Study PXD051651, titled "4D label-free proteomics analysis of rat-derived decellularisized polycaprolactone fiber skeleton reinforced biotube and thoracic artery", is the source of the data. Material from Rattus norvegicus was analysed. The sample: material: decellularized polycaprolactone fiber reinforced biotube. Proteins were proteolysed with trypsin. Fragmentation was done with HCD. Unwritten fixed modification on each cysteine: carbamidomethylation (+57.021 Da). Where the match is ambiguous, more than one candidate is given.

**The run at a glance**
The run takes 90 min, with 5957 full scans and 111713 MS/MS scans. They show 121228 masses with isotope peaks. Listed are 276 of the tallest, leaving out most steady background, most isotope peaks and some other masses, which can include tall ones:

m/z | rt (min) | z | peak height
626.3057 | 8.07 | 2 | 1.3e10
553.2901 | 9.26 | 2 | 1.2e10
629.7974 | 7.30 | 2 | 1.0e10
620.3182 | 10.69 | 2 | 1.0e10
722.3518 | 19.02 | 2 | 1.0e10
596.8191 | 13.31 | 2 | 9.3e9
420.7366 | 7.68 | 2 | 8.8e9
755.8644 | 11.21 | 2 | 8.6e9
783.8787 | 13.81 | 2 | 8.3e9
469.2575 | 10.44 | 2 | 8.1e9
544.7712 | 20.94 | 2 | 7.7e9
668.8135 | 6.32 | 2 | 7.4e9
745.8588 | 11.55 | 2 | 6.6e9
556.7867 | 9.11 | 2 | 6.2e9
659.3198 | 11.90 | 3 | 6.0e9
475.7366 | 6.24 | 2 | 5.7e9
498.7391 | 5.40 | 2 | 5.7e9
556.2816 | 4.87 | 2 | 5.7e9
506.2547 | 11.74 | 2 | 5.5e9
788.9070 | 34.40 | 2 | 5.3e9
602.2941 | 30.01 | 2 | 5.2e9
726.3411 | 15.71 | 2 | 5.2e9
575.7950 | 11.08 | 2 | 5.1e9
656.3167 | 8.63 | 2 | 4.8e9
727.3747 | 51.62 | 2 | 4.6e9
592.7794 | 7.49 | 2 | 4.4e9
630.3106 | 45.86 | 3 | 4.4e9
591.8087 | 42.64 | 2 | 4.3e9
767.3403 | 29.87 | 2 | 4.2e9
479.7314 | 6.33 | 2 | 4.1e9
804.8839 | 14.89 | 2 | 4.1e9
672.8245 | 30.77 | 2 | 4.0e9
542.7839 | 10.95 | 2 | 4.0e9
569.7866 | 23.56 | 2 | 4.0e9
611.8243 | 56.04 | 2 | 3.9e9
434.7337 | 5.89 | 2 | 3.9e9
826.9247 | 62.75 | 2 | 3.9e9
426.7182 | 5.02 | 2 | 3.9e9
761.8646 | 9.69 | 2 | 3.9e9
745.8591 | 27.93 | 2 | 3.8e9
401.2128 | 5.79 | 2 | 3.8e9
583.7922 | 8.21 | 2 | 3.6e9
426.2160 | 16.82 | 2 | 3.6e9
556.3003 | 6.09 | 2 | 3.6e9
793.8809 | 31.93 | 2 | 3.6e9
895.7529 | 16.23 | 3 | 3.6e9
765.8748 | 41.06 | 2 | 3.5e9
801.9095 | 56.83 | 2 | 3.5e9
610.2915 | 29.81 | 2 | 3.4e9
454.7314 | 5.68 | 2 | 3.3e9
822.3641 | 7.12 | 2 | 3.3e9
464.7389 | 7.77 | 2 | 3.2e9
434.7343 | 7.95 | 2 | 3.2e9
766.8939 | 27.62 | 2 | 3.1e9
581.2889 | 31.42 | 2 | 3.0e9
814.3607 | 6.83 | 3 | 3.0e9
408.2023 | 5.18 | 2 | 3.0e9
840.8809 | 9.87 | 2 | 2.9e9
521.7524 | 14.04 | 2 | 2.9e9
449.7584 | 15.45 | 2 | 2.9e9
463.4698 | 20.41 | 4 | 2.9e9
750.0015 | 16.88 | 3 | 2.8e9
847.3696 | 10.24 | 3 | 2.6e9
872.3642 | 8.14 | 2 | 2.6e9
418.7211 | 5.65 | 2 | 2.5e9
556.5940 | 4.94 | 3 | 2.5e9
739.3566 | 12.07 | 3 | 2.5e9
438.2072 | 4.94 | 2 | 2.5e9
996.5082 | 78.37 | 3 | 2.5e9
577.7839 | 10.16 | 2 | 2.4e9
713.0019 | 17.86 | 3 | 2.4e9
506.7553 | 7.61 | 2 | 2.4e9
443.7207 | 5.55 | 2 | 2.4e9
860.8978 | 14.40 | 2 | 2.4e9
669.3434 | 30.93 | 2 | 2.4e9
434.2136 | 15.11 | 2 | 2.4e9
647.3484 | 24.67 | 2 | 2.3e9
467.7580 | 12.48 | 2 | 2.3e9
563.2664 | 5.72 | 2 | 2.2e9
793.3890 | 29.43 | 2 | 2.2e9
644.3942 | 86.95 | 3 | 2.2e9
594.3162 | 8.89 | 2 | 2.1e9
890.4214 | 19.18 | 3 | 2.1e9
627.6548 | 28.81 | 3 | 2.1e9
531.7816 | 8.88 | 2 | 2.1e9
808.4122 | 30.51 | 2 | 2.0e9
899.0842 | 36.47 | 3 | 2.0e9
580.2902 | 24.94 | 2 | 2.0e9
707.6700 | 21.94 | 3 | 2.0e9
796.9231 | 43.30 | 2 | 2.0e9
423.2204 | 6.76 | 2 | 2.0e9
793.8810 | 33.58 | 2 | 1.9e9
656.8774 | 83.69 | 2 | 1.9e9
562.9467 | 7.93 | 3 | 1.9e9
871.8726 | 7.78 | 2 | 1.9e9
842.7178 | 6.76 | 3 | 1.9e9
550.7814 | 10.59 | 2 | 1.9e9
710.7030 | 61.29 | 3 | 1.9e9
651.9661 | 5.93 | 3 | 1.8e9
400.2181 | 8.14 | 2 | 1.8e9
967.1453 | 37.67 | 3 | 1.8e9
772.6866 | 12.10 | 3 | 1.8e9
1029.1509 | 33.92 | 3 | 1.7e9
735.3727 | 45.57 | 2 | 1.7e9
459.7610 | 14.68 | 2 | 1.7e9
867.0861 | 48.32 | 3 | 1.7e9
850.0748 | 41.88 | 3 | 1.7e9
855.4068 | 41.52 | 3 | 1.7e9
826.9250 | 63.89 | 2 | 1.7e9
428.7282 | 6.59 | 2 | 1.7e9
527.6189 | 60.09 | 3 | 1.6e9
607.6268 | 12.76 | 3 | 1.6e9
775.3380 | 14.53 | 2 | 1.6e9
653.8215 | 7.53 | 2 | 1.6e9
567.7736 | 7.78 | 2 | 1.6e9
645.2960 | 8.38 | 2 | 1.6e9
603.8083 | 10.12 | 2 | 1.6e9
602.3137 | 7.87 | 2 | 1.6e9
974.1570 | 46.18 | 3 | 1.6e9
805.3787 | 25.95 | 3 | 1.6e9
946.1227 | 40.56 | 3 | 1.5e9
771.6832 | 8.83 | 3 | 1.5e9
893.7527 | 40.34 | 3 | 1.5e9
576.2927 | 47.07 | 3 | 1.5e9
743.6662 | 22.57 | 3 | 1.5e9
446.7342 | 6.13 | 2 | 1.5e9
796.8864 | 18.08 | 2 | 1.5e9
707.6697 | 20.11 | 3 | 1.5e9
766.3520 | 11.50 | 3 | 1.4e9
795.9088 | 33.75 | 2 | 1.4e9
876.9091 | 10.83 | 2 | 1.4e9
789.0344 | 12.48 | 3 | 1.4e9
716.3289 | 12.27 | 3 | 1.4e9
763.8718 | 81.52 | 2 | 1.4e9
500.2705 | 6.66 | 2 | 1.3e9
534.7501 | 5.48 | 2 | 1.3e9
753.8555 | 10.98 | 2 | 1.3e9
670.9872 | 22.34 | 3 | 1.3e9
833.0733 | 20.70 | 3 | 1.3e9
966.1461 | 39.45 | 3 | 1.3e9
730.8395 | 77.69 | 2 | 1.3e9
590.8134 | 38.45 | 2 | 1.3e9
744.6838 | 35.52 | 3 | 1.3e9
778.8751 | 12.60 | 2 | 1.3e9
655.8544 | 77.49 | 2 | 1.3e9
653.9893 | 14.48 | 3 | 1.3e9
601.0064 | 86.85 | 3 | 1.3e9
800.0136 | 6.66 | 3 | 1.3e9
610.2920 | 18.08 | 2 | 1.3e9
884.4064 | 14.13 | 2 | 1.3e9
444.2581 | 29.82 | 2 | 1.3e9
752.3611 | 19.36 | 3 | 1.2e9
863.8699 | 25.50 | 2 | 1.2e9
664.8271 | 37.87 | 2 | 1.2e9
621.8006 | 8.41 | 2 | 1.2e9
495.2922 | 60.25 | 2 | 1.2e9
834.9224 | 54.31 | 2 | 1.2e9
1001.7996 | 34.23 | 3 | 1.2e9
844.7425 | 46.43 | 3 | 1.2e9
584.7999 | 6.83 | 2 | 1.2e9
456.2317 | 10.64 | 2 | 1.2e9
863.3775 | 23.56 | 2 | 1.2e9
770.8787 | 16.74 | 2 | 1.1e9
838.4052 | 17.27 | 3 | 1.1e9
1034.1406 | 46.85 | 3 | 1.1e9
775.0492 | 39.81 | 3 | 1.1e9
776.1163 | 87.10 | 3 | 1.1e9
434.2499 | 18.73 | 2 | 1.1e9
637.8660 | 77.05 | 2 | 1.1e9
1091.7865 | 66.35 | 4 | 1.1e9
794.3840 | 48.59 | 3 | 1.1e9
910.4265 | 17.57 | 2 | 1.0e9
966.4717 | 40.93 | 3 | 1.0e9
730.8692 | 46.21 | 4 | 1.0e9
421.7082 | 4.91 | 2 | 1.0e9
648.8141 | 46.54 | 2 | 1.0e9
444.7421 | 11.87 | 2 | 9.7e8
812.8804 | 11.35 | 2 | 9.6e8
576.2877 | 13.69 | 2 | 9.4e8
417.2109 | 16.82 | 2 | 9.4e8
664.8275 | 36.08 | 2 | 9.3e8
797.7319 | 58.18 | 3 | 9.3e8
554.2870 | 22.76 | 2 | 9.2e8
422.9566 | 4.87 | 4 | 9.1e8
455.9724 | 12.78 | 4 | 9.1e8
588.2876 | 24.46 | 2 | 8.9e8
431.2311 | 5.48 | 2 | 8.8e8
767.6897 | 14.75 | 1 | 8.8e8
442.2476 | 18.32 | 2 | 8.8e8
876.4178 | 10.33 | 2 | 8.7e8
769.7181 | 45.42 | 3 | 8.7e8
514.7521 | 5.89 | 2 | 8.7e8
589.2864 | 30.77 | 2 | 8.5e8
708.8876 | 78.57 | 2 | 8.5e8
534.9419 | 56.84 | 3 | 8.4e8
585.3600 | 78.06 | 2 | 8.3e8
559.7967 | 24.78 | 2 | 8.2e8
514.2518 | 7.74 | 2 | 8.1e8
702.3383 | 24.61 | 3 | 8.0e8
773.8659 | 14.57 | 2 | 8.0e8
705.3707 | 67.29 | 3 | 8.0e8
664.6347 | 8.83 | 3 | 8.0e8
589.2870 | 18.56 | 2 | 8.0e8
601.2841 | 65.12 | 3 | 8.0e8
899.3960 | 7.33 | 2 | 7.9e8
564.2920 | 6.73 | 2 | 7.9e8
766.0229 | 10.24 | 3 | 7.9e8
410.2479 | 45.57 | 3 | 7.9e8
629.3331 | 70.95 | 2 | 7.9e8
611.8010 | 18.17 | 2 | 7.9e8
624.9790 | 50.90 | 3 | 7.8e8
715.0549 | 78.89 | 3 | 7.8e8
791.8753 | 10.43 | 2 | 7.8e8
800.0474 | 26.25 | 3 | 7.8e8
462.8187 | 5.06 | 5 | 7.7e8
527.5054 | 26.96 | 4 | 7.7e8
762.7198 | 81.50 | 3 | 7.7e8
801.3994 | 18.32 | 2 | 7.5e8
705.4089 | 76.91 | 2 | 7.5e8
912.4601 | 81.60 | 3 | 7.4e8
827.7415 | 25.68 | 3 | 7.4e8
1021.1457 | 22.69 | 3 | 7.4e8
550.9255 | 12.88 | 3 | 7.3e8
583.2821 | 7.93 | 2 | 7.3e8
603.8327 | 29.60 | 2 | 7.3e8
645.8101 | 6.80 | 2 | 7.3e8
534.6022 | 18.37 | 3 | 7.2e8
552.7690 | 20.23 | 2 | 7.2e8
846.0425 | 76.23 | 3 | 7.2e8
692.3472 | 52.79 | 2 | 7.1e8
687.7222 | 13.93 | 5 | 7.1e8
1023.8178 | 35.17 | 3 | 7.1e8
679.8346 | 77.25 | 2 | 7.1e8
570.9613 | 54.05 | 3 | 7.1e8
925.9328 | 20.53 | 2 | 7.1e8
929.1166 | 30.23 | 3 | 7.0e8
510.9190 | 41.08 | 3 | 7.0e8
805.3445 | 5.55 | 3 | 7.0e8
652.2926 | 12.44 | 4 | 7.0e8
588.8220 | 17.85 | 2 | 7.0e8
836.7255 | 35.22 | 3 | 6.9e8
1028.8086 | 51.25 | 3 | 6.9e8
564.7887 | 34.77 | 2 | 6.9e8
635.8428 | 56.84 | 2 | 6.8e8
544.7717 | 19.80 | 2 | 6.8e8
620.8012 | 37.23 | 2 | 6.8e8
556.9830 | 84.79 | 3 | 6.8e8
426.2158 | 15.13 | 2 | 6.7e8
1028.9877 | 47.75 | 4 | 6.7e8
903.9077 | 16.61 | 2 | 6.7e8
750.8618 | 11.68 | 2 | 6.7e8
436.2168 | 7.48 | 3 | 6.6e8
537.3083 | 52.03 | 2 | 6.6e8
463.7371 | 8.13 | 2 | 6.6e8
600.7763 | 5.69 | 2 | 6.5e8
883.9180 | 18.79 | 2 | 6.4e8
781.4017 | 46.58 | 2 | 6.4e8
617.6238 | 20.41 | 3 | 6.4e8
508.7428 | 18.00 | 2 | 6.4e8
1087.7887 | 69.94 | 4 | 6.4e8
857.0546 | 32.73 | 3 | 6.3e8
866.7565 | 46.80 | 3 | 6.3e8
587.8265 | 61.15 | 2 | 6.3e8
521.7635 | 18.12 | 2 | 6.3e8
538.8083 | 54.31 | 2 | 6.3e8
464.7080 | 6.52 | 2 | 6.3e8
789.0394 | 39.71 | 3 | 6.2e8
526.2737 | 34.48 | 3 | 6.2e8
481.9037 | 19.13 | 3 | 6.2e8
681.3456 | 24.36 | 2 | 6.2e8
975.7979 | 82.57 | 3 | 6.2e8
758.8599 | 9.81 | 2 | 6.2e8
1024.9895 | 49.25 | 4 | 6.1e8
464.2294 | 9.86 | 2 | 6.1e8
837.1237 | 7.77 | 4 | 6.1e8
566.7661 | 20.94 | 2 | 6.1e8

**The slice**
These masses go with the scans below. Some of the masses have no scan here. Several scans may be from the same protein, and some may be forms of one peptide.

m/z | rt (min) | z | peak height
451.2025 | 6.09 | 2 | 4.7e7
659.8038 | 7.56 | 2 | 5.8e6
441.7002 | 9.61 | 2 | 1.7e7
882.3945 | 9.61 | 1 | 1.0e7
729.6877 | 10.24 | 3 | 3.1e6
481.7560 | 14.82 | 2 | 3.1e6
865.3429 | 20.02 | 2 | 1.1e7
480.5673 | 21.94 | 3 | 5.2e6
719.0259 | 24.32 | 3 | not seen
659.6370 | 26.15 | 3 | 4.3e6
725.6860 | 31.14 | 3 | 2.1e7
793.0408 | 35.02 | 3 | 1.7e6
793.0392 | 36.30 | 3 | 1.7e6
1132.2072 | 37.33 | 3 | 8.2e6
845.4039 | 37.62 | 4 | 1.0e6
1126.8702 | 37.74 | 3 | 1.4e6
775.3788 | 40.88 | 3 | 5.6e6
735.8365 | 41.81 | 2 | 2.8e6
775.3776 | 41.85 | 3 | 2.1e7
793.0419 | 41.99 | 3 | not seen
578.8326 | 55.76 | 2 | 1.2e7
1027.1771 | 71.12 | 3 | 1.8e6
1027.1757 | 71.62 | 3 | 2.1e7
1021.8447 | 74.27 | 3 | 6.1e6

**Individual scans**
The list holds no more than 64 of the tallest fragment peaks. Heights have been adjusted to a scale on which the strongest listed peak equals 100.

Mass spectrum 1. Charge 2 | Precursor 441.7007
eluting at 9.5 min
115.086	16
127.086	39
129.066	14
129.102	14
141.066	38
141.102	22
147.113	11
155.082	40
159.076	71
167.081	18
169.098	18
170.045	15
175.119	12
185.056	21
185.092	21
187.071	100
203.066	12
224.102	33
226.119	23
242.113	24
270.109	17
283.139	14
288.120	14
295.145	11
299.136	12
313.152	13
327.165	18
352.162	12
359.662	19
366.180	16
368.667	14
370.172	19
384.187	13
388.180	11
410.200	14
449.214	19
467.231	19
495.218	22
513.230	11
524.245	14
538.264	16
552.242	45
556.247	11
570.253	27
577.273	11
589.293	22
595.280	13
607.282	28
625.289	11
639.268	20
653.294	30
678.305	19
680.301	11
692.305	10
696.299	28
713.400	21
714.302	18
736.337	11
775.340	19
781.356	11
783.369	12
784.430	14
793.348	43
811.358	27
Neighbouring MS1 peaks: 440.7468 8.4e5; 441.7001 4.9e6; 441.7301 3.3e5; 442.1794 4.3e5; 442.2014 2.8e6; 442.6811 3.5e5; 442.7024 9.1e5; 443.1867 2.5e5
Identified fragments:
mz,ion
155.082,b2
127.086,a2
224.102,b3-18
242.113,b3
226.119,int(GAP)
495.218,y6-18
467.231,b6
370.172,b5
449.214,b6-18
270.109,y3-18
283.139,int(GAPG)
410.200,int(PSGAP)
524.245,b7
288.120,y3
313.152,int(PSGA)
595.280,b8
299.136,b4
352.162,b5-18
577.273,b8-18
513.230,y6
692.305,b9-18
Call: GPSGAPGADGP (prob. 99%)
From: Collagen alpha-1(V) chain (Col5a1, Q9JI03)

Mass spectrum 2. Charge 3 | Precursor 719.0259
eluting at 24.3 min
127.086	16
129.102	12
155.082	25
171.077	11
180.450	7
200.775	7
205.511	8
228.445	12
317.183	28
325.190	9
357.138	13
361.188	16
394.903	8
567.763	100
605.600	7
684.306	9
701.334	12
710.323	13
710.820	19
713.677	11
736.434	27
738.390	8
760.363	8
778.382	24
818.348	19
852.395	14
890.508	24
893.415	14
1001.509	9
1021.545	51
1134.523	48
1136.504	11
Identified fragments:
mz,ion
567.763,y12^2
1021.545,b11
1134.523,y12
317.183,y3
736.434,b8
155.082,b2
778.382,y8
890.508,b10
710.820,y15^2 iso1
127.086,a2
361.188,y7^2
893.415,y9
357.138,int(P(ox)GAD)
710.323,y15^2
129.102,y1-18
171.077,int(P(ox)G)
325.190,b4
Call: GPLGKP(ox)GLPGMP(ox)GADGPP(ox)GHP(ox)GK (prob. 35%)
From: Collagen alpha-1(V) chain (Col5a1, Q9JI03), if the peptide is right

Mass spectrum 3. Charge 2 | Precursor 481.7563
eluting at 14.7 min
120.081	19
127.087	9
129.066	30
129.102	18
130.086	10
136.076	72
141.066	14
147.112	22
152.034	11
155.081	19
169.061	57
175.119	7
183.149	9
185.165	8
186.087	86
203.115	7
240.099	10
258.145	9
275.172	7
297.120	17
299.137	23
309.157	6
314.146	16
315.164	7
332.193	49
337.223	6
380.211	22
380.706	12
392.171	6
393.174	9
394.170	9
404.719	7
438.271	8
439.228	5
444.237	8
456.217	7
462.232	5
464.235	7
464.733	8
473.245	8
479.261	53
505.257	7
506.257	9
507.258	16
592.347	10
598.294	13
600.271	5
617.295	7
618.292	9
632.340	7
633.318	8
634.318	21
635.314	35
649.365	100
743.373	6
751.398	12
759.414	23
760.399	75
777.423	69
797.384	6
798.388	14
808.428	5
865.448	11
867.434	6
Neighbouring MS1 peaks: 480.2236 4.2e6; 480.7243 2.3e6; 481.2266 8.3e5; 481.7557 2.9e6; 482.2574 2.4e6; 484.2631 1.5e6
Identified fragments:
mz,ion
649.365,y6
186.087,b2
760.399,y7-17
777.423,y7
169.061,b2-17
479.261,y4
332.193,y3
147.112,y1
120.081,F immonium
129.102,y1-18
297.120,b3-17
314.146,b3
798.388,b8-18
380.706,y7-17^2
592.347,y5
130.086,y1-17
258.145,y2-17
473.245,precursor-17^2
315.164,y3-17
275.172,y2
632.340,y6-17
462.232,y4-17
Call: GQQGLFGQK (prob. 99%)
From: Collagen alpha-1(V) chain (Col5a1, Q9JI03)

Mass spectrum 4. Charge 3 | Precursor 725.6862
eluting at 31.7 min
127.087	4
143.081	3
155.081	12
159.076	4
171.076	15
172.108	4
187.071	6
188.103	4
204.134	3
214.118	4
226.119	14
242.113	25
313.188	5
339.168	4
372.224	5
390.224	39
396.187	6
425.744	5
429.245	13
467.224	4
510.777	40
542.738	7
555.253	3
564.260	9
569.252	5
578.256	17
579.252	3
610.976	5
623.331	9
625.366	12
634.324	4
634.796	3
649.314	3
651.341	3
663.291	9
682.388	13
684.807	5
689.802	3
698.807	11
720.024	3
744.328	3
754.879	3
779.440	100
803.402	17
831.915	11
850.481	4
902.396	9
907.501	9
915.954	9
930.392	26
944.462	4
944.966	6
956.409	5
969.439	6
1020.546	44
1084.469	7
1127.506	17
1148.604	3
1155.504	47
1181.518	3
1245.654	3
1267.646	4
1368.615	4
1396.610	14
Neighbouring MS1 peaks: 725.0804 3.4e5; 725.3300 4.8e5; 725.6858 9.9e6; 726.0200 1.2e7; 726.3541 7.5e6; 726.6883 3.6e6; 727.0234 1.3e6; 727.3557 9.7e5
Identified fragments: -
Call: no confident match

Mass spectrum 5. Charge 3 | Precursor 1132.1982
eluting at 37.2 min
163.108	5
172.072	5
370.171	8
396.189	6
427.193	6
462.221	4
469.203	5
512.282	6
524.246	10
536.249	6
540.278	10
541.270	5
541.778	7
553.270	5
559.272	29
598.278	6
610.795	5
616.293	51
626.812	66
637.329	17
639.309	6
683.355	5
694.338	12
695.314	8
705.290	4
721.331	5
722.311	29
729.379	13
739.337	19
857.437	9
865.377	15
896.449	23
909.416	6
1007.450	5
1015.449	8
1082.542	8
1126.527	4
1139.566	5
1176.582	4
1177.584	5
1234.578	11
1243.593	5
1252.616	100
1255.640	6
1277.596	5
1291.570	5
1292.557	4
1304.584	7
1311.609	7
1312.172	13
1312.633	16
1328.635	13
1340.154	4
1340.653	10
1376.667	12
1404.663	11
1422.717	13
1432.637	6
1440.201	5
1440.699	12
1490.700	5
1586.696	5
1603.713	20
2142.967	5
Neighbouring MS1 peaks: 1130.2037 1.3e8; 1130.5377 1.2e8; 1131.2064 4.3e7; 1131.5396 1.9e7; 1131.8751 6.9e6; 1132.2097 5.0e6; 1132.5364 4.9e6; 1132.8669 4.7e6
Identified fragments:
mz,ion
1252.616,y13
626.812,y13^2
616.293,y6
722.311,b8-17
559.272,y5
896.449,y19^2
1603.713,b17
739.337,b8
1328.635,y28^2
1422.717,y15
729.379,y7
1234.578,y26-18^2
524.246,int(PP(ox)GQQ)
540.278,int(P(ox)GAQGL)
857.437,y9
370.171,int(P(ox)GAQ)
1082.542,y11
1304.584,b14
541.778,y11^2
1432.637,b15
598.278,y6-18
396.189,int(PP(ox)GQ)
536.249,b6-17
427.193,int(P(ox)GQQ)
909.416,b10
541.270,y5-18
553.270,b6
721.331,b8-18
1139.566,y12
1243.593,y26^2
1586.696,b17-17
2142.967,b23
172.072,b2
683.355,y14^2
1126.527,precursor-17^3
Call: GNVGPQGEP(ox)GPP(ox)GQQGNP(ox)GAQGLP(ox)GPQGAIGP(ox)P(ox)GEK (prob. 35%)
From: Collagen alpha-1(V) chain (Col5a1, Q9JI03), if the peptide is right

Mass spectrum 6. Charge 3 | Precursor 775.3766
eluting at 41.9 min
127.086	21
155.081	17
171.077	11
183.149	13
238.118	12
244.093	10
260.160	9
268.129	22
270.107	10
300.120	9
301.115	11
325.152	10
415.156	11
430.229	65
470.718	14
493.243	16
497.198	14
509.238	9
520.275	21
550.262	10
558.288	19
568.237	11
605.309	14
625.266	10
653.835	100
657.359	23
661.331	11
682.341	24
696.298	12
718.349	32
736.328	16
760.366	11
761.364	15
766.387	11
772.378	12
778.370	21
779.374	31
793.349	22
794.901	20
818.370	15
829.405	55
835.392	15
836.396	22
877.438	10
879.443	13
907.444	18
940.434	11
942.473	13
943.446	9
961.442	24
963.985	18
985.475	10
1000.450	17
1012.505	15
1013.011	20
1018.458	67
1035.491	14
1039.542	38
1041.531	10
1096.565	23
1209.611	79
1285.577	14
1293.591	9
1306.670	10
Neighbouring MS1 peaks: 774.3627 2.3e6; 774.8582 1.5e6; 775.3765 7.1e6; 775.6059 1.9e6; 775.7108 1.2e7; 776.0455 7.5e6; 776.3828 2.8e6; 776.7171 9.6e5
Identified fragments:
mz,ion
653.835,y15^2
1018.458,b12
657.359,y7
268.129,b3
793.349,b10
794.901,y18^2
907.444,y21-18^2
1000.450,b12-18
736.328,b9
493.243,b6
766.387,y17^2
301.115,int(GADG)
244.093,int(GAD)
1306.670,y15
270.107,int(DGP)
550.262,b7
325.152,b4
Call: (+26)-GPSGAPGADGPQGPPGGIGNPGAVGEK (prob. 35%)
From: Collagen alpha-1(V) chain (Col5a1, Q9JI03), if the peptide is right

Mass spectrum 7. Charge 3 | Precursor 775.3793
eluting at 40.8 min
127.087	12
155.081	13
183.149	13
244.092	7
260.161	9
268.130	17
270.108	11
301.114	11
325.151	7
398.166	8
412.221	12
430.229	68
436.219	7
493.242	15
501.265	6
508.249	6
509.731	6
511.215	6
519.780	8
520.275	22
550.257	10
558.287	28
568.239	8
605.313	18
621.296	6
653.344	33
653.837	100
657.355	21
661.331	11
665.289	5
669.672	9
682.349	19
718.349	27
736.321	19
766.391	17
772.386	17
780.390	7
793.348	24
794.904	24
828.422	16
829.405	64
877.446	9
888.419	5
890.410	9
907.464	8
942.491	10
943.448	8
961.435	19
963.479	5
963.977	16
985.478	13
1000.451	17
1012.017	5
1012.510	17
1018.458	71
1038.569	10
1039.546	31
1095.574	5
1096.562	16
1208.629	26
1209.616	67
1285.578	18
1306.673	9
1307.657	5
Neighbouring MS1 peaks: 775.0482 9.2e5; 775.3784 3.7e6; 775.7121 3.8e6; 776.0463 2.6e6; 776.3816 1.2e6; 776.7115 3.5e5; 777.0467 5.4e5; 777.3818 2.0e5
Identified fragments:
mz,ion
653.837,y15^2
1018.458,b12
793.348,b10
794.904,y18^2
657.355,y7
736.321,b9
766.391,y17^2
268.130,b3
1000.451,b12-18
828.422,y9
493.242,b6
301.114,int(GADG)
270.108,int(DGP)
550.257,b7
1306.673,y15
890.410,b11
398.166,int(DGPQ)
325.151,b4
244.092,int(GAD)
621.296,b8
Call: (+26)-GPSGAPGADGPQGPPGGIGNPGAVGEK (prob. 30%); else (+26)-GPSGAPGADGPQPGPGGIGNPGAVGEK (prob. 5%)
The peaks leave doubt about the order of one residue pair.
From: Collagen alpha-1(V) chain (Col5a1, Q9JI03), if the peptide is right

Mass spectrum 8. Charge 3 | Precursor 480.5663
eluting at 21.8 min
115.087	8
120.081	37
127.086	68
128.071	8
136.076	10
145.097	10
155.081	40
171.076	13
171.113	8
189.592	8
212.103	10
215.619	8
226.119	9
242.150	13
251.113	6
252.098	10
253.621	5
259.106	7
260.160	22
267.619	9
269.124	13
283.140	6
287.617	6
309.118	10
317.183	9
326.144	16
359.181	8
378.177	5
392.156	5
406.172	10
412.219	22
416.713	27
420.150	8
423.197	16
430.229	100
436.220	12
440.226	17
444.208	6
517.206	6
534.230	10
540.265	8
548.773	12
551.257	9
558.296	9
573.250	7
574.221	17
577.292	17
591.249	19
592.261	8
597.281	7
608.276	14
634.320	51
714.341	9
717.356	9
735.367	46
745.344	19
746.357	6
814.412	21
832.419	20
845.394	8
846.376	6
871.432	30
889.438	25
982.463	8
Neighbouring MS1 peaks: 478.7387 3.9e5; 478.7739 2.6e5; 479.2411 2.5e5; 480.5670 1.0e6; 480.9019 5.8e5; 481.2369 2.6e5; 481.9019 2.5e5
Identified fragments:
mz,ion
430.229,y4
127.086,a2
634.320,y6
735.367,y7
155.081,b2
120.081,F immonium
871.432,y9-18
416.713,y8^2
889.438,y9
412.219,y4-18
260.160,y2
814.412,y8-18
832.419,y8
591.249,b7-17
577.292,y5
423.197,b5
326.144,b4
608.276,b7
269.124,b3
171.076,int(P(ox)G)
242.150,y2-18
436.220,y9-18^2
548.773,y11-18^2
406.172,b5-17
534.230,b6-17
309.118,b4-17
212.103,int(PN)
252.098,b3-17
226.119,int(PQ)
317.183,y3
717.356,y7-18
551.257,b6
845.394,b10-18
215.619,y4^2
359.181,y7-18^2
283.140,int(GPQ)
251.113,b3-18
846.376,b10-17
Call: GPNGPQGPTGFP(ox)GP(ox)K (prob. 75%)
From: Collagen alpha-1(V) chain (Col5a1, Q9JI03), if the peptide is right

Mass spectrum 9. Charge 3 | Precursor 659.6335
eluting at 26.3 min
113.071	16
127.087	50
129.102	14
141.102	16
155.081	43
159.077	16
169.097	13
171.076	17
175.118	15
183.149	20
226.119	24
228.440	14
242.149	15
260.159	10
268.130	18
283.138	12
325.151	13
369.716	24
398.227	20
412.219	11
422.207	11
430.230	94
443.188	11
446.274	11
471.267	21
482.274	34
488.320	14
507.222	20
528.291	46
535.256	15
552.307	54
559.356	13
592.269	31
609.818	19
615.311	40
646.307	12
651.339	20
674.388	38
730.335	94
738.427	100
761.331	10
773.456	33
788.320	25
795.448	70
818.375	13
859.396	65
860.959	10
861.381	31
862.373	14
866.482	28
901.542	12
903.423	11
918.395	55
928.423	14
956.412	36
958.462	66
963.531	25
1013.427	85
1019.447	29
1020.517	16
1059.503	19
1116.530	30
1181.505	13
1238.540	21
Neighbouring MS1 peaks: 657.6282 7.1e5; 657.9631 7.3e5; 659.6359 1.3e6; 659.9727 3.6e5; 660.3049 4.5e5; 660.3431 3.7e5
Identified fragments:
mz,ion
430.230,y4
730.335,y7
958.462,b11
859.396,b10
918.395,y9
127.087,a2
155.081,b2
615.311,y6
592.269,b7
861.381,y8
1116.530,b13
1019.447,y10
1059.503,b12
268.130,b3
171.076,int(P(ox)G)
159.077,int(TG)
242.149,y2-18
535.256,b6
129.102,y1-18
818.375,y17-17^2
325.151,b4
412.219,y4-18
422.207,b5
260.159,y2
Call: GPP(ox)GPP(ox)GPP(ox)GVTGMDGQP(ox)GP(ox)K (prob. 35%)
From: Collagen alpha-1(V) chain (Col5a1, Q9JI03), if the peptide is right

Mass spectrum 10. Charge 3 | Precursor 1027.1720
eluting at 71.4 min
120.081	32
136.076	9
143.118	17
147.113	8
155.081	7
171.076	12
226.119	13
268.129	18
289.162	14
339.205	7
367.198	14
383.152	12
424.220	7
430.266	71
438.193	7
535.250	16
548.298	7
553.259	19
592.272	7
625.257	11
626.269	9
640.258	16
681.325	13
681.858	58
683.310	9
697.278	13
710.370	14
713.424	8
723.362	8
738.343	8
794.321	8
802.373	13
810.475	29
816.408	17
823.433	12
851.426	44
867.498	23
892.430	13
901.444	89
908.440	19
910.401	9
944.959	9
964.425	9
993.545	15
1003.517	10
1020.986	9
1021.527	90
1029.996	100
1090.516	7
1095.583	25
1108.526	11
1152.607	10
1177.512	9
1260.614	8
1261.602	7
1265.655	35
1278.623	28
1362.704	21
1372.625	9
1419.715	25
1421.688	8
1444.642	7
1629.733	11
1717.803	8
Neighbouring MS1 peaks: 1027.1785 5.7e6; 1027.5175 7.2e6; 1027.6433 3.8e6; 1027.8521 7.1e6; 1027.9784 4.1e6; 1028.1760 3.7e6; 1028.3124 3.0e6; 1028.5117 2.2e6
Identified fragments:
mz,ion
1029.996,y22^2
1021.527,b11
901.444,y19^2
430.266,y4
681.858,y14^2
851.426,b9
1265.655,y13
810.475,y8
1278.623,b14
1419.715,y15
1095.583,y11
867.498,y9
1362.704,y14
908.440,b10
553.259,int(P(ox)GPVGE)
268.129,int(P(ox)GP)
143.118,a2
816.408,y17^2
710.370,y15^2
367.198,int(P(ox)GPV)
892.430,y19-18^2
171.076,int(P(ox)G)
823.433,a9
1003.517,b11-18
1152.607,y12
1020.986,y22-18^2
944.959,y20^2
1717.803,b19
1260.614,b14-18
723.362,b8
713.424,y7
147.113,y1
155.081,int(GP)
1261.602,b14-17
424.220,int(P(ox)GPVG)
548.298,y11^2
Call: GIP(ox)GPVGEQGLP(ox)GSP(ox)GPDGPP(ox)GPMGPP(ox)GLP(ox)GLK (prob. 60%)
From: Collagen alpha-1(V) chain (Col5a1, Q9JI03), if the peptide is right

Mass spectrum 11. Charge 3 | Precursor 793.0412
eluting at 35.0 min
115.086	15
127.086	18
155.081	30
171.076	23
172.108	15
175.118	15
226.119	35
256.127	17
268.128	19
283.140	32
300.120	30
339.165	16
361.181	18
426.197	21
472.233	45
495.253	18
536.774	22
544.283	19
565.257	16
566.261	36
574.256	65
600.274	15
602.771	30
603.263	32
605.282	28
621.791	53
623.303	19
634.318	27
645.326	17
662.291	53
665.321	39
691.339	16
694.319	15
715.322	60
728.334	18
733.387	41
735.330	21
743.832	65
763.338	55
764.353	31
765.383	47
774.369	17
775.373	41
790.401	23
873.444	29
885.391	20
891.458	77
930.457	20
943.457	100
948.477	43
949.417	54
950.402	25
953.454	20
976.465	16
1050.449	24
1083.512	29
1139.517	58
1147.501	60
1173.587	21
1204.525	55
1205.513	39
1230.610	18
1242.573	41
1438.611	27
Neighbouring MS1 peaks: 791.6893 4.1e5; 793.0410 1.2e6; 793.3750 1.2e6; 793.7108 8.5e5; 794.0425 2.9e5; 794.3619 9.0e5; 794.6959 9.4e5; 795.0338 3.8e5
Identified fragments:
mz,ion
891.458,b10
743.832,y15^2
574.256,y11^2
715.322,y14^2
1147.501,y11
1204.525,y12
763.338,y7
662.291,y6
948.477,b11
226.119,int(PQ)
283.140,int(GPQ)
602.771,y12^2
155.081,int(GP)
873.444,b10-18
1083.512,y11-64
1050.449,y10
171.076,int(P(ox)G)
426.197,b5
1173.587,b13
930.457,b11-18
268.128,int(GPP(ox))
1230.610,b14
127.086,int(GP-28)
361.181,y3
256.127,b3
774.369,b9-18
976.465,y20^2
175.118,y1
Call: TGPP(ox)GPP(ox)GVVGPQGPTGETGPM(ox)GER (prob. 40%); else TGPP(ox)GPP(ox)GVVGPQGPTGETGP(ox)MGER (prob. 25%)
Too few site-determining ions to place the modification firmly.
From: Collagen alpha-1(V) chain (Col5a1, Q9JI03), if the peptide is right

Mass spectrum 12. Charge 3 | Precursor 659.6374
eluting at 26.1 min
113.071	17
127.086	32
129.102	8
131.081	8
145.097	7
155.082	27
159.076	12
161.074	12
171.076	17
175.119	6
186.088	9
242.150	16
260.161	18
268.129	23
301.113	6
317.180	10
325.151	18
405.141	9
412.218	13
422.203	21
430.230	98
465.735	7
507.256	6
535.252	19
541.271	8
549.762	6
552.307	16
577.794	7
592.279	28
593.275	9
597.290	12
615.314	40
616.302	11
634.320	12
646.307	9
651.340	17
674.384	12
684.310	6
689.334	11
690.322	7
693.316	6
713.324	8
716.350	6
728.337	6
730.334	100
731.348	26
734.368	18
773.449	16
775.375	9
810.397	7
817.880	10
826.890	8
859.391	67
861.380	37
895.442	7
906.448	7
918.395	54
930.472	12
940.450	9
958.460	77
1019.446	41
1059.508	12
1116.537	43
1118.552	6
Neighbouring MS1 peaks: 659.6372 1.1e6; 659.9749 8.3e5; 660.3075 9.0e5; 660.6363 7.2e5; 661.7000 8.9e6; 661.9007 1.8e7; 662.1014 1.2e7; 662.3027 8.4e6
Identified fragments:
mz,ion
730.334,y7
430.230,y4
958.460,b11
859.391,b10
918.395,y9
1116.537,b13
1019.446,y10
615.314,y6
861.380,y8
127.086,a2
592.279,b7
155.082,b2
268.129,b3
422.203,b5
535.252,b6
260.161,y2
325.151,b4
171.076,int(P(ox)G)
242.150,y2-18
412.218,y4-18
1059.508,b12
159.076,int(TG)
930.472,a11
689.334,b8
817.880,y17-18^2
317.180,y3
186.088,int(GQ)
940.450,b11-18
129.102,y1-18
826.890,y17^2
131.081,int(TG-28)
713.324,y7-17
541.271,y5-17
507.256,a6
301.113,int(DGQ)
684.310,y14-18^2
693.316,y14^2
Call: GPP(ox)GPP(ox)GPP(ox)GVTGMDGQP(ox)GP(ox)K (prob. 65%)
From: Collagen alpha-1(V) chain (Col5a1, Q9JI03), if the peptide is right

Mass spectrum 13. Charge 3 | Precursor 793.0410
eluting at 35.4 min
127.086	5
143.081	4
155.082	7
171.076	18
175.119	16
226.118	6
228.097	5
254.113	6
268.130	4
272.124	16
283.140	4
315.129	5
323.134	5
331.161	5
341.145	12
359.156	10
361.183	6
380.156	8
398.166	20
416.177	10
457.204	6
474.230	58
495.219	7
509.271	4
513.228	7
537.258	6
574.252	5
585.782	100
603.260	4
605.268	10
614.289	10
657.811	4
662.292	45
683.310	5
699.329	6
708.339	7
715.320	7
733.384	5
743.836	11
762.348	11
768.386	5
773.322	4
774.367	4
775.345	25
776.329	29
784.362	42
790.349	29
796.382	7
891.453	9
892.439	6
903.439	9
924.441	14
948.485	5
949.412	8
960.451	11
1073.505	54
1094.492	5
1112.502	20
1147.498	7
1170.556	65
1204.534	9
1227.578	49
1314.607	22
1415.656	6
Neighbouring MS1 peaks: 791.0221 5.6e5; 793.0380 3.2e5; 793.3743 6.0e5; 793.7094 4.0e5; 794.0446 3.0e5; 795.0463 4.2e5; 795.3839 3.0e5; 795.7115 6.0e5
Identified fragments:
mz,ion
662.292,y6
784.362,y16-18^2
272.124,b3
175.119,y1
341.145,int(GP(ox)P(ox)G)
743.836,y15^2
605.268,y5
891.453,b10
1204.534,y12
949.412,y9
1147.498,y11
715.320,y14^2
361.183,y3
254.113,b3-18
948.485,b11
323.134,y6-17^2
574.252,y11^2
774.367,b9-18
283.140,int(GPQ)
268.130,int(P(ox)GP)
Call: TGP(ox)P(ox)GPPGVVGPQGPTGETGPM(ox)GER (prob. 10%); else TGP(ox)PGPP(ox)GVVGPQGPTGETGPM(ox)GER (prob. 10%); else TGP(ox)P(ox)GPPGVVGPQGPTGETGP(ox)MGER (prob. 5%); else TGP(ox)PGPP(ox)GVVGPQGPTGETGP(ox)MGER (prob. 5%)
Too few site-determining ions to place the modification firmly.
From: Collagen alpha-1(V) chain (Col5a1, Q9JI03), if the peptide is right

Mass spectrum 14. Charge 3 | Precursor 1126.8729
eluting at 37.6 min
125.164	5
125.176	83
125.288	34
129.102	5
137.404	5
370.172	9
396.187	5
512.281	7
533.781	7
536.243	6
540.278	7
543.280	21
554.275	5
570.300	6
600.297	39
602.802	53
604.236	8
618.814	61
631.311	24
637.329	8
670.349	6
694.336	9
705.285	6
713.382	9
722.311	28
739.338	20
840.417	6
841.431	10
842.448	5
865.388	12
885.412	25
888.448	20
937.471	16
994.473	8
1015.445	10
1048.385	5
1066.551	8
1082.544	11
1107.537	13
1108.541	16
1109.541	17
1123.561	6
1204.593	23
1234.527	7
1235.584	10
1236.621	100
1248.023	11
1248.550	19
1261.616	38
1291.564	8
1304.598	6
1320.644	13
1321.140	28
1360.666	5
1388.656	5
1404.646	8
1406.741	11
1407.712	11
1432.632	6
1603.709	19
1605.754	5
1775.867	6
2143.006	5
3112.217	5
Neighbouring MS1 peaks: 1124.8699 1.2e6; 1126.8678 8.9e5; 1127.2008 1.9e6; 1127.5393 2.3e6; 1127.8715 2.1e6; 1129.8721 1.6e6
Identified fragments:
mz,ion
1236.621,y13
618.814,y13^2
600.297,y6
1321.140,y28^2 iso1
722.311,b8-17
543.280,y5
739.338,b8
888.448,y19^2
1603.709,b17
1320.644,y28^2
1406.741,y15
841.431,y9
1235.584,y26^2
713.382,y7
370.172,int(P(ox)GAQ)
1404.646,y30-18^2
1066.551,y11
540.278,int(P(ox)GAQGL)
533.781,y11^2
1123.561,y12
1775.867,y19
1432.632,b15
1304.598,b14
536.243,b6-17
396.187,int(PP(ox)GQ)
2143.006,b23
129.102,y1-18
Call: GNVGPQGEP(ox)GPP(ox)GQQGNP(ox)GAQGLP(ox)GPQGAIGPP(ox)GEK (prob. 35%)
From: Collagen alpha-1(V) chain (Col5a1, Q9JI03), if the peptide is right

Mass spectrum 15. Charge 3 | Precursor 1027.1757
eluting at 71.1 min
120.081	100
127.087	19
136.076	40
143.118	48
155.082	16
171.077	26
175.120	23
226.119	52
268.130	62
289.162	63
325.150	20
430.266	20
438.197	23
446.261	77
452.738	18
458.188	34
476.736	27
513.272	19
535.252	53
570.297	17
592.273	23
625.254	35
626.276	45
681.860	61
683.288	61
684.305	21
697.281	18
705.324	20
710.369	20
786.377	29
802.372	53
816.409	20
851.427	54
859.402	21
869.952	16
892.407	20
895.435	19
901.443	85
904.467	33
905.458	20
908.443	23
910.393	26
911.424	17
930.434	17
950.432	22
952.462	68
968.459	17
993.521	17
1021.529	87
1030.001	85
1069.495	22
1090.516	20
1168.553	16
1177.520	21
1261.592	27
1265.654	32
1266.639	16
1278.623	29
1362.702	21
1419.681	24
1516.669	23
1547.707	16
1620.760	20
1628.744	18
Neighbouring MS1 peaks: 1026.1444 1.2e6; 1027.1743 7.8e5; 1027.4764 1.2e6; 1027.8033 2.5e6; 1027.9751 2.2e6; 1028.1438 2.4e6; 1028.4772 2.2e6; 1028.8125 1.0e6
Identified fragments:
mz,ion
1021.529,b11
901.443,y19^2
1030.001,y22^2
268.130,int(P(ox)GP)
681.860,y14^2
851.427,b9
143.118,a2
1265.654,y13
1278.623,b14
1261.592,b14-17
908.443,b10
1362.702,y14
710.369,y15^2
816.409,y17^2
430.266,y4
325.150,int(GPP(ox)G)
Call: GIP(ox)GPVGEQGLP(ox)GSP(ox)GPDGPP(ox)GPM(ox)GPPGLP(ox)GLK (prob. 15%); else GIP(ox)GPVGEQGLP(ox)GSP(ox)GPDGPPGPM(ox)GPP(ox)GLP(ox)GLK (prob. 15%)
Too few site-determining ions to place the modification firmly.
From: Collagen alpha-1(V) chain (Col5a1, Q9JI03), if the peptide is right

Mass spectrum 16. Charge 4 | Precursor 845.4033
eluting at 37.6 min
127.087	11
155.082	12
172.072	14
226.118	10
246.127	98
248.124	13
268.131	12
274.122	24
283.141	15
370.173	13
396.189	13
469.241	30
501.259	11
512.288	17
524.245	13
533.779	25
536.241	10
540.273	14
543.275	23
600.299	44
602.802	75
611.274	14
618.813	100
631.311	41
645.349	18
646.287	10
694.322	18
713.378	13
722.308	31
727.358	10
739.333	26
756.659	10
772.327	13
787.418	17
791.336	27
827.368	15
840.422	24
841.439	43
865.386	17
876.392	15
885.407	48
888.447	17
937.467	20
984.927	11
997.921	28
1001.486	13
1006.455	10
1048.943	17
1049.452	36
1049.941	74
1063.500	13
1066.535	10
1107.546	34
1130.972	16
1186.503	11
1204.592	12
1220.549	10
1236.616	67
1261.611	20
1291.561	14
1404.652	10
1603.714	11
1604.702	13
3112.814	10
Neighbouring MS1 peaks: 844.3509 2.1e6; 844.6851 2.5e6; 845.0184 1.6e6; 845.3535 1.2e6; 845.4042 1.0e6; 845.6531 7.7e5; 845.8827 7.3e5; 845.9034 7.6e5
Identified fragments:
mz,ion
618.813,y13^2
1236.616,y13
600.299,y6
841.439,y9
722.308,b8-17
739.333,b8
533.779,y11^2
543.275,y5
888.447,y19^2
283.141,int(GPQ)
172.072,b2
540.273,int(P(ox)GAQGL)
370.173,int(P(ox)GAQ)
713.378,y7
524.245,int(PP(ox)GQQ)
396.189,int(PP(ox)GQ)
268.131,int(P(ox)GP)
1603.714,b17
536.241,b6-17
1006.455,b11
1404.652,y30-18^2
Call: GNVGPQGEP(ox)GPP(ox)GQQGNP(ox)GAQGLP(ox)GPQGAIGPP(ox)GEK (prob. 30%)
From: Collagen alpha-1(V) chain (Col5a1, Q9JI03), if the peptide is right

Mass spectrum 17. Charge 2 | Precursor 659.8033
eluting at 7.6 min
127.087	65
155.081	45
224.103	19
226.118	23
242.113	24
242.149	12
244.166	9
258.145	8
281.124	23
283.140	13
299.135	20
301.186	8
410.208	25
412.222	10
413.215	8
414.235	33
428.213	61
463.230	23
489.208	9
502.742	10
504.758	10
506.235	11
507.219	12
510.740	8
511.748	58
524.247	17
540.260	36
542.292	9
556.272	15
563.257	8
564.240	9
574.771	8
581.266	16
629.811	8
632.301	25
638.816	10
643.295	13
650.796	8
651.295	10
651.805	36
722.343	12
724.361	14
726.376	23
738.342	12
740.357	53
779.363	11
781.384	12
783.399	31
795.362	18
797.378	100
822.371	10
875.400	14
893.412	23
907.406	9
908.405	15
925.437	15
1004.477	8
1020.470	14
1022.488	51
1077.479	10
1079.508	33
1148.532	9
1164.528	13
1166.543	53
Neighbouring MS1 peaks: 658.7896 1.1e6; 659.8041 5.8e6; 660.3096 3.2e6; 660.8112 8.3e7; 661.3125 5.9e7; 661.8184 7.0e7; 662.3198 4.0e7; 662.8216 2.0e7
Identified fragments: -
Call: unassigned

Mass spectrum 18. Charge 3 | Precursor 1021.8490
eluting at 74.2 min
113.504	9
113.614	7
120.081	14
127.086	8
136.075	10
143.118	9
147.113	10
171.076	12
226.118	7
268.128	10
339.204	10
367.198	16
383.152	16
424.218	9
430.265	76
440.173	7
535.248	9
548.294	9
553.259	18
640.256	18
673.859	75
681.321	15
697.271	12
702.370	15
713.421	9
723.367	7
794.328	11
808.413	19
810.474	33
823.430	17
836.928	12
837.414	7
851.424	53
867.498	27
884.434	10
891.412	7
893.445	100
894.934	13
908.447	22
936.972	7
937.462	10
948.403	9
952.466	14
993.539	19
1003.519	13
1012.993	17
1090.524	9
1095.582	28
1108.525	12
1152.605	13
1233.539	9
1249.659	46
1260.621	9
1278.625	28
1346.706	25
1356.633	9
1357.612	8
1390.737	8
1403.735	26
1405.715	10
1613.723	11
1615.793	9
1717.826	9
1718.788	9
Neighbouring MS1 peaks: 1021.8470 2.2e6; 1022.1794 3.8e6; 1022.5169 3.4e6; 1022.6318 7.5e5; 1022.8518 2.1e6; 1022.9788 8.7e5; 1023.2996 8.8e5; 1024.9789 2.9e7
Identified fragments:
mz,ion
893.445,y19^2
430.265,y4
673.859,y14^2
851.424,b9
1249.659,y13
810.474,y8
1095.582,y11
1278.625,b14
867.498,y9
1403.735,y15
1346.706,y14
908.447,b10
808.413,y17^2
553.259,int(P(ox)GPVGE)
1012.993,y22-18^2
823.430,a9
367.198,int(P(ox)GPV)
702.370,y15^2
1152.605,y12
1003.519,b11-18
836.928,y18^2
171.076,int(P(ox)G)
884.434,y19-18^2
268.128,int(P(ox)GP)
147.113,y1
143.118,a2
1717.826,b19
1260.621,b14-18
424.218,int(P(ox)GPVG)
713.421,y7
548.294,y11^2
1615.793,y17
891.412,b10-17
936.972,y20^2
723.367,b8
Call: GIP(ox)GPVGEQGLP(ox)GSP(ox)GPDGPPGPMGPP(ox)GLP(ox)GLK (prob. 35%)
From: Collagen alpha-1(V) chain (Col5a1, Q9JI03), if the peptide is right

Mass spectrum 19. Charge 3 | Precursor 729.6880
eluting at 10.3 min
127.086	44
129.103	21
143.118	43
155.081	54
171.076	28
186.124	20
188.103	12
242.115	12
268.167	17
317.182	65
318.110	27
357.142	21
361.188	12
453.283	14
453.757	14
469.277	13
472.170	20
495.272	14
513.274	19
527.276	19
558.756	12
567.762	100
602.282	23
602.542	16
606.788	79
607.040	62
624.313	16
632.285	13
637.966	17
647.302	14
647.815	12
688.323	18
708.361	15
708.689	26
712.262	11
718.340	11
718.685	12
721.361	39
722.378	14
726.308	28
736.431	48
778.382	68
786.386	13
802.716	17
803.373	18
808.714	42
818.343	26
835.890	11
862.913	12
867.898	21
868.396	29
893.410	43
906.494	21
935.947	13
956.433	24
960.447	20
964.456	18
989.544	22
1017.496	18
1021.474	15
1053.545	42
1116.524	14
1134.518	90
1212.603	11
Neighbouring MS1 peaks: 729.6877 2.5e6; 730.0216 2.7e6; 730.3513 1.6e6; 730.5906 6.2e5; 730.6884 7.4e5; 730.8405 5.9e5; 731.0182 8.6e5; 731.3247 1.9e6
Identified fragments:
mz,ion
567.762,y12^2
1134.518,y12
778.382,y8
317.182,y3
155.081,b2
736.431,b8
127.086,a2
893.410,y9
1053.545,b11
721.361,y7
868.396,y18^2 iso1
726.308,y15^2
171.076,int(P(ox)G)
318.110,int(P(ox)GM(ox))
989.544,b11-64
906.494,b10
129.103,y1-18
357.142,int(P(ox)GAD)
867.898,y18^2
186.124,y2-18
960.447,y20^2
527.276,b11^2
964.456,y10
268.167,b3
624.313,y6
1021.474,y11
453.757,b10^2
1116.524,y12-18
453.283,b5
935.947,b20^2
632.285,y13-18^2
361.188,y7^2
242.115,int(P(ox)GA)
558.756,y12-18^2
647.815,b14^2
835.890,y18-64^2
Call: GPLGKP(ox)GLP(ox)GM(ox)P(ox)GADGPP(ox)GHP(ox)GK (prob. 70%)
From: Collagen alpha-1(V) chain (Col5a1, Q9JI03), if the peptide is right

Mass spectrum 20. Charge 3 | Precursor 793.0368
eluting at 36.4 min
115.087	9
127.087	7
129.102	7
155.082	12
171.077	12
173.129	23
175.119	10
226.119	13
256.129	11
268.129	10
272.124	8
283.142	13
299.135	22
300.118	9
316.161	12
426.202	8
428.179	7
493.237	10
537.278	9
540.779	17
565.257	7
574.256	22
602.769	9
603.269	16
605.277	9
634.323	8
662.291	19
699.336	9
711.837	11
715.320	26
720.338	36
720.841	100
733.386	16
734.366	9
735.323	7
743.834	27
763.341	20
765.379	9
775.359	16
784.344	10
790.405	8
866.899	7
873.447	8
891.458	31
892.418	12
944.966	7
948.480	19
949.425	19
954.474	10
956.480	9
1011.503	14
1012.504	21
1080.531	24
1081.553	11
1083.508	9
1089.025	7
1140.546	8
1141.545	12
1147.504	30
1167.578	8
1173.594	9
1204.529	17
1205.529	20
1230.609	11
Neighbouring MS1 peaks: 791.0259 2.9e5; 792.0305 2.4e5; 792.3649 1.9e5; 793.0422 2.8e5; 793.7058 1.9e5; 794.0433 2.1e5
Identified fragments:
mz,ion
891.458,b10
1147.504,y11
743.834,y15^2
715.320,y14^2
574.256,y11^2
763.341,y7
1205.529,y12 iso1
662.291,y6
948.480,b11
1204.529,y12
283.142,int(GPQ)
711.837,y15-64^2
1230.609,b14
256.129,b3
268.129,int(GPP(ox))
175.119,y1
1173.594,b13
605.277,y5
602.769,y12^2
1083.508,y11-64
873.447,b10-18
426.202,b5
565.257,y11-18^2
735.323,y15-17^2
Call: TGPP(ox)GPP(ox)GVVGPQGPTGETGPM(ox)GER (prob. 20%); else TGPP(ox)GPP(ox)GVVGPQGPTGETGP(ox)MGER (prob. 10%)
Too few site-determining ions to place the modification firmly.
From: Collagen alpha-1(V) chain (Col5a1, Q9JI03), if the peptide is right

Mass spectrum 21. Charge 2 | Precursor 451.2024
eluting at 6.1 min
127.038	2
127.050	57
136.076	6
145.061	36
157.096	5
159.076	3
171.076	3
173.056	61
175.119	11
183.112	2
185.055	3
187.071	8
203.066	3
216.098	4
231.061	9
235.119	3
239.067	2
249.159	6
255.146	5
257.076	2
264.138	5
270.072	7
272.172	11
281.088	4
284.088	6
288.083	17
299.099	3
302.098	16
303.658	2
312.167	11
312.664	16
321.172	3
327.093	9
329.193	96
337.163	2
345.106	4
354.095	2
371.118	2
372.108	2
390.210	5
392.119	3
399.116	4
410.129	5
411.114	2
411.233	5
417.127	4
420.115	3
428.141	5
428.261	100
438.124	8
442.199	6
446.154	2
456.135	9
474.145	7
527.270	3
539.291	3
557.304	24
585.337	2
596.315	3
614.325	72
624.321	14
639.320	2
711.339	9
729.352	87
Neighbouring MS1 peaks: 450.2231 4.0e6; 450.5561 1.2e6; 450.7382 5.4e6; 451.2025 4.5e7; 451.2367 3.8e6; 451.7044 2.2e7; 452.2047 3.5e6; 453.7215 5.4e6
Identified fragments:
mz,ion
428.261,y4
329.193,y3
729.352,y7
614.325,y6
173.056,b2
145.061,a2
557.304,y5
288.083,b3
302.098,int(DGE)
312.167,y3-17
175.119,y1
272.172,y2
711.339,y7-18
231.061,int(DD)
327.093,b4-18
456.135,b5-18
187.071,int(GE)
474.145,b5
270.072,b3-18
284.088,int(DGE-18)
442.199,precursor-18^2
157.096,int(VG)
411.233,y4-17
255.146,y2-17
345.106,b4
417.127,int(DDGE)
596.315,y6-18
203.066,int(DD-28)
539.291,y5-18
159.076,int(GE-28)
446.154,a5
Call: GDDGEVGPR (prob. 99%)
From: Collagen alpha-1(V) chain (Col5a1, Q9JI03)

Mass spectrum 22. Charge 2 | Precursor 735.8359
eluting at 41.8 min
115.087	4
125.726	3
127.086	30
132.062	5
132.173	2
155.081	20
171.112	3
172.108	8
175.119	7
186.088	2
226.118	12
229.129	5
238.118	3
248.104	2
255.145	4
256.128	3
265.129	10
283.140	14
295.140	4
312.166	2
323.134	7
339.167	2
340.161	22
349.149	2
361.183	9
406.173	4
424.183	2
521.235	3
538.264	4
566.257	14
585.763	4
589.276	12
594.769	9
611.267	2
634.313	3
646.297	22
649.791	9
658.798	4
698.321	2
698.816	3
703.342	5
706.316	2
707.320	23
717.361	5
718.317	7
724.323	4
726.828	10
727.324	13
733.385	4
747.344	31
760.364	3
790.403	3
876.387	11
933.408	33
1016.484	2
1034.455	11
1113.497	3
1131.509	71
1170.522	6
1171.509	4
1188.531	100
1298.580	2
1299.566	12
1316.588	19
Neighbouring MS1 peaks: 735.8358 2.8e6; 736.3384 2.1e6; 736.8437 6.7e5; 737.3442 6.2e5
Identified fragments:
mz,ion
1188.531,y12
1131.509,y11
933.408,y9
747.344,y7
127.086,a2
707.320,y14^2
340.161,b4
646.297,y6
155.081,b2
1316.588,y13
283.140,b3
566.257,y11^2
727.324,precursor-17^2
589.276,y5
1299.566,y13-17
226.118,int(PQ)
1034.455,y10
876.387,y8
265.129,b3-18
726.828,precursor-18^2
594.769,y12^2
649.791,y13-18^2
361.183,y3
175.119,y1
323.134,b4-17
1170.522,y12-18
658.798,y13^2
585.763,y12-18^2
538.264,b6
724.323,b8
1171.509,y12-17
255.145,a3
1113.497,y11-18
238.118,int(GPT-18)
521.235,b6-17
256.128,int(GPT)
698.816,y14-17^2
312.166,a4
1298.580,y13-18
706.316,b8-18
186.088,int(QG)
698.321,y14-18^2
Call: GPQGPTGETGPMGER (prob. 99%)
From: Collagen alpha-1(V) chain (Col5a1, Q9JI03)

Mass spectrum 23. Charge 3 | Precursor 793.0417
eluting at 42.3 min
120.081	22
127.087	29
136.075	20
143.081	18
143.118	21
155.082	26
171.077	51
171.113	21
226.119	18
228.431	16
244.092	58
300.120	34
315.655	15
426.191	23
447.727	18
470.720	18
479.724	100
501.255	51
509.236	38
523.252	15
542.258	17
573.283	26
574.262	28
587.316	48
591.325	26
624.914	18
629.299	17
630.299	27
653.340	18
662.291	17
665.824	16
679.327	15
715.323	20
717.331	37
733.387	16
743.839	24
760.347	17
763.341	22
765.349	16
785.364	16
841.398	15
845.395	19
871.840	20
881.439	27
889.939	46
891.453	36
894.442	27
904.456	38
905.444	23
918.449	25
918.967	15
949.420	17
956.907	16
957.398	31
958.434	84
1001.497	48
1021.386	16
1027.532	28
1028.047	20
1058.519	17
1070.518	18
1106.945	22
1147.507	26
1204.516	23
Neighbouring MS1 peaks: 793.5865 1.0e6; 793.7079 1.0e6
Identified fragments:
mz,ion
891.453,b10
1027.532,b12-18
574.262,y11^2
1147.507,y11
743.839,y15^2
426.191,b5
1204.516,y12
763.341,y7
715.323,y14^2
542.258,y11-64^2
662.291,y6
949.420,y9
523.252,b6
Call: TGPP(ox)GPP(ox)GVVGPQGPTGETGPM(ox)GER (prob. 25%); else TGPP(ox)GPP(ox)GVVGPQGPTGETGP(ox)MGER (prob. 10%)
Too few site-determining ions to place the modification firmly.
From: Collagen alpha-1(V) chain (Col5a1, Q9JI03), if the peptide is right

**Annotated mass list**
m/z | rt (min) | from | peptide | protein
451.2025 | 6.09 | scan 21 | GDDGEVGPR | Col5a1
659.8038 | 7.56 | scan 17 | unknown | -
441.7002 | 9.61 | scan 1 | GPSGAPGADGP | Col5a1
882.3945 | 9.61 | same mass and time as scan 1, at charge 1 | GPSGAPGADGP | Col5a1
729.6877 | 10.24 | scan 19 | GPLGKP(ox)GLP(ox)GM(ox)P(ox)GADGPP(ox)GHP(ox)GK (uncertain) | Col5a1, if the peptide is right
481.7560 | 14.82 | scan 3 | GQQGLFGQK | Col5a1
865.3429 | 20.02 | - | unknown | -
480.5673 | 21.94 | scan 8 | GPNGPQGPTGFP(ox)GP(ox)K (uncertain) | Col5a1, if the peptide is right
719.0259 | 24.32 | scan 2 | GPLGKP(ox)GLPGMP(ox)GADGPP(ox)GHP(ox)GK (only a guess) | Col5a1, if the peptide is right
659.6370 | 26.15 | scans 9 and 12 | GPP(ox)GPP(ox)GPP(ox)GVTGMDGQP(ox)GP(ox)K (uncertain) | Col5a1, if the peptide is right
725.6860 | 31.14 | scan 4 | unknown | -
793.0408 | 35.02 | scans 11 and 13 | TGPP(ox)GPP(ox)GVVGPQGPTGETGPM(ox)GER (only a guess) | Col5a1, if the peptide is right
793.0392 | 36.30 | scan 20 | TGPP(ox)GPP(ox)GVVGPQGPTGETGPM(ox)GER (only a guess) | Col5a1, if the peptide is right
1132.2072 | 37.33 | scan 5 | GNVGPQGEP(ox)GPP(ox)GQQGNP(ox)GAQGLP(ox)GPQGAIGP(ox)P(ox)GEK (only a guess) | Col5a1, if the peptide is right
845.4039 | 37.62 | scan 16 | GNVGPQGEP(ox)GPP(ox)GQQGNP(ox)GAQGLP(ox)GPQGAIGPP(ox)GEK (only a guess) | Col5a1, if the peptide is right
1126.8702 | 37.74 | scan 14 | GNVGPQGEP(ox)GPP(ox)GQQGNP(ox)GAQGLP(ox)GPQGAIGPP(ox)GEK (only a guess) | Col5a1, if the peptide is right
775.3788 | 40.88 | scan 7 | (+26)-GPSGAPGADGPQGPPGGIGNPGAVGEK (only a guess) | Col5a1, if the peptide is right
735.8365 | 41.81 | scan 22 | GPQGPTGETGPMGER | Col5a1
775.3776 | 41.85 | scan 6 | (+26)-GPSGAPGADGPQGPPGGIGNPGAVGEK (only a guess) | Col5a1, if the peptide is right
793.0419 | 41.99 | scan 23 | TGPP(ox)GPP(ox)GVVGPQGPTGETGPM(ox)GER (only a guess) | Col5a1, if the peptide is right
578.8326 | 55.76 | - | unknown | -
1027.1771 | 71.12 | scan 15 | GIP(ox)GPVGEQGLP(ox)GSP(ox)GPDGPP(ox)GPM(ox)GPPGLP(ox)GLK (only a guess) | Col5a1, if the peptide is right
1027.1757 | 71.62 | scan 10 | GIP(ox)GPVGEQGLP(ox)GSP(ox)GPDGPP(ox)GPMGPP(ox)GLP(ox)GLK (uncertain) | Col5a1, if the peptide is right
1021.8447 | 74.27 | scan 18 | GIP(ox)GPVGEQGLP(ox)GSP(ox)GPDGPPGPMGPP(ox)GLP(ox)GLK (only a guess) | Col5a1, if the peptide is right

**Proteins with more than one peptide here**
- Scans 1, 3, 21 and 22: 4 peptides of Collagen alpha-1(V) chain (Col5a1, Q9JI03). These scans cover residues 666-674, 1002-1016, 1206-1214 and 1260-1270 of its 1840 residues. Scans 2, 5, 6, 7, 8, 9, 10, 11, 12, 13, 14, 15, 16, 18, 19, 20 and 23 may belong here too.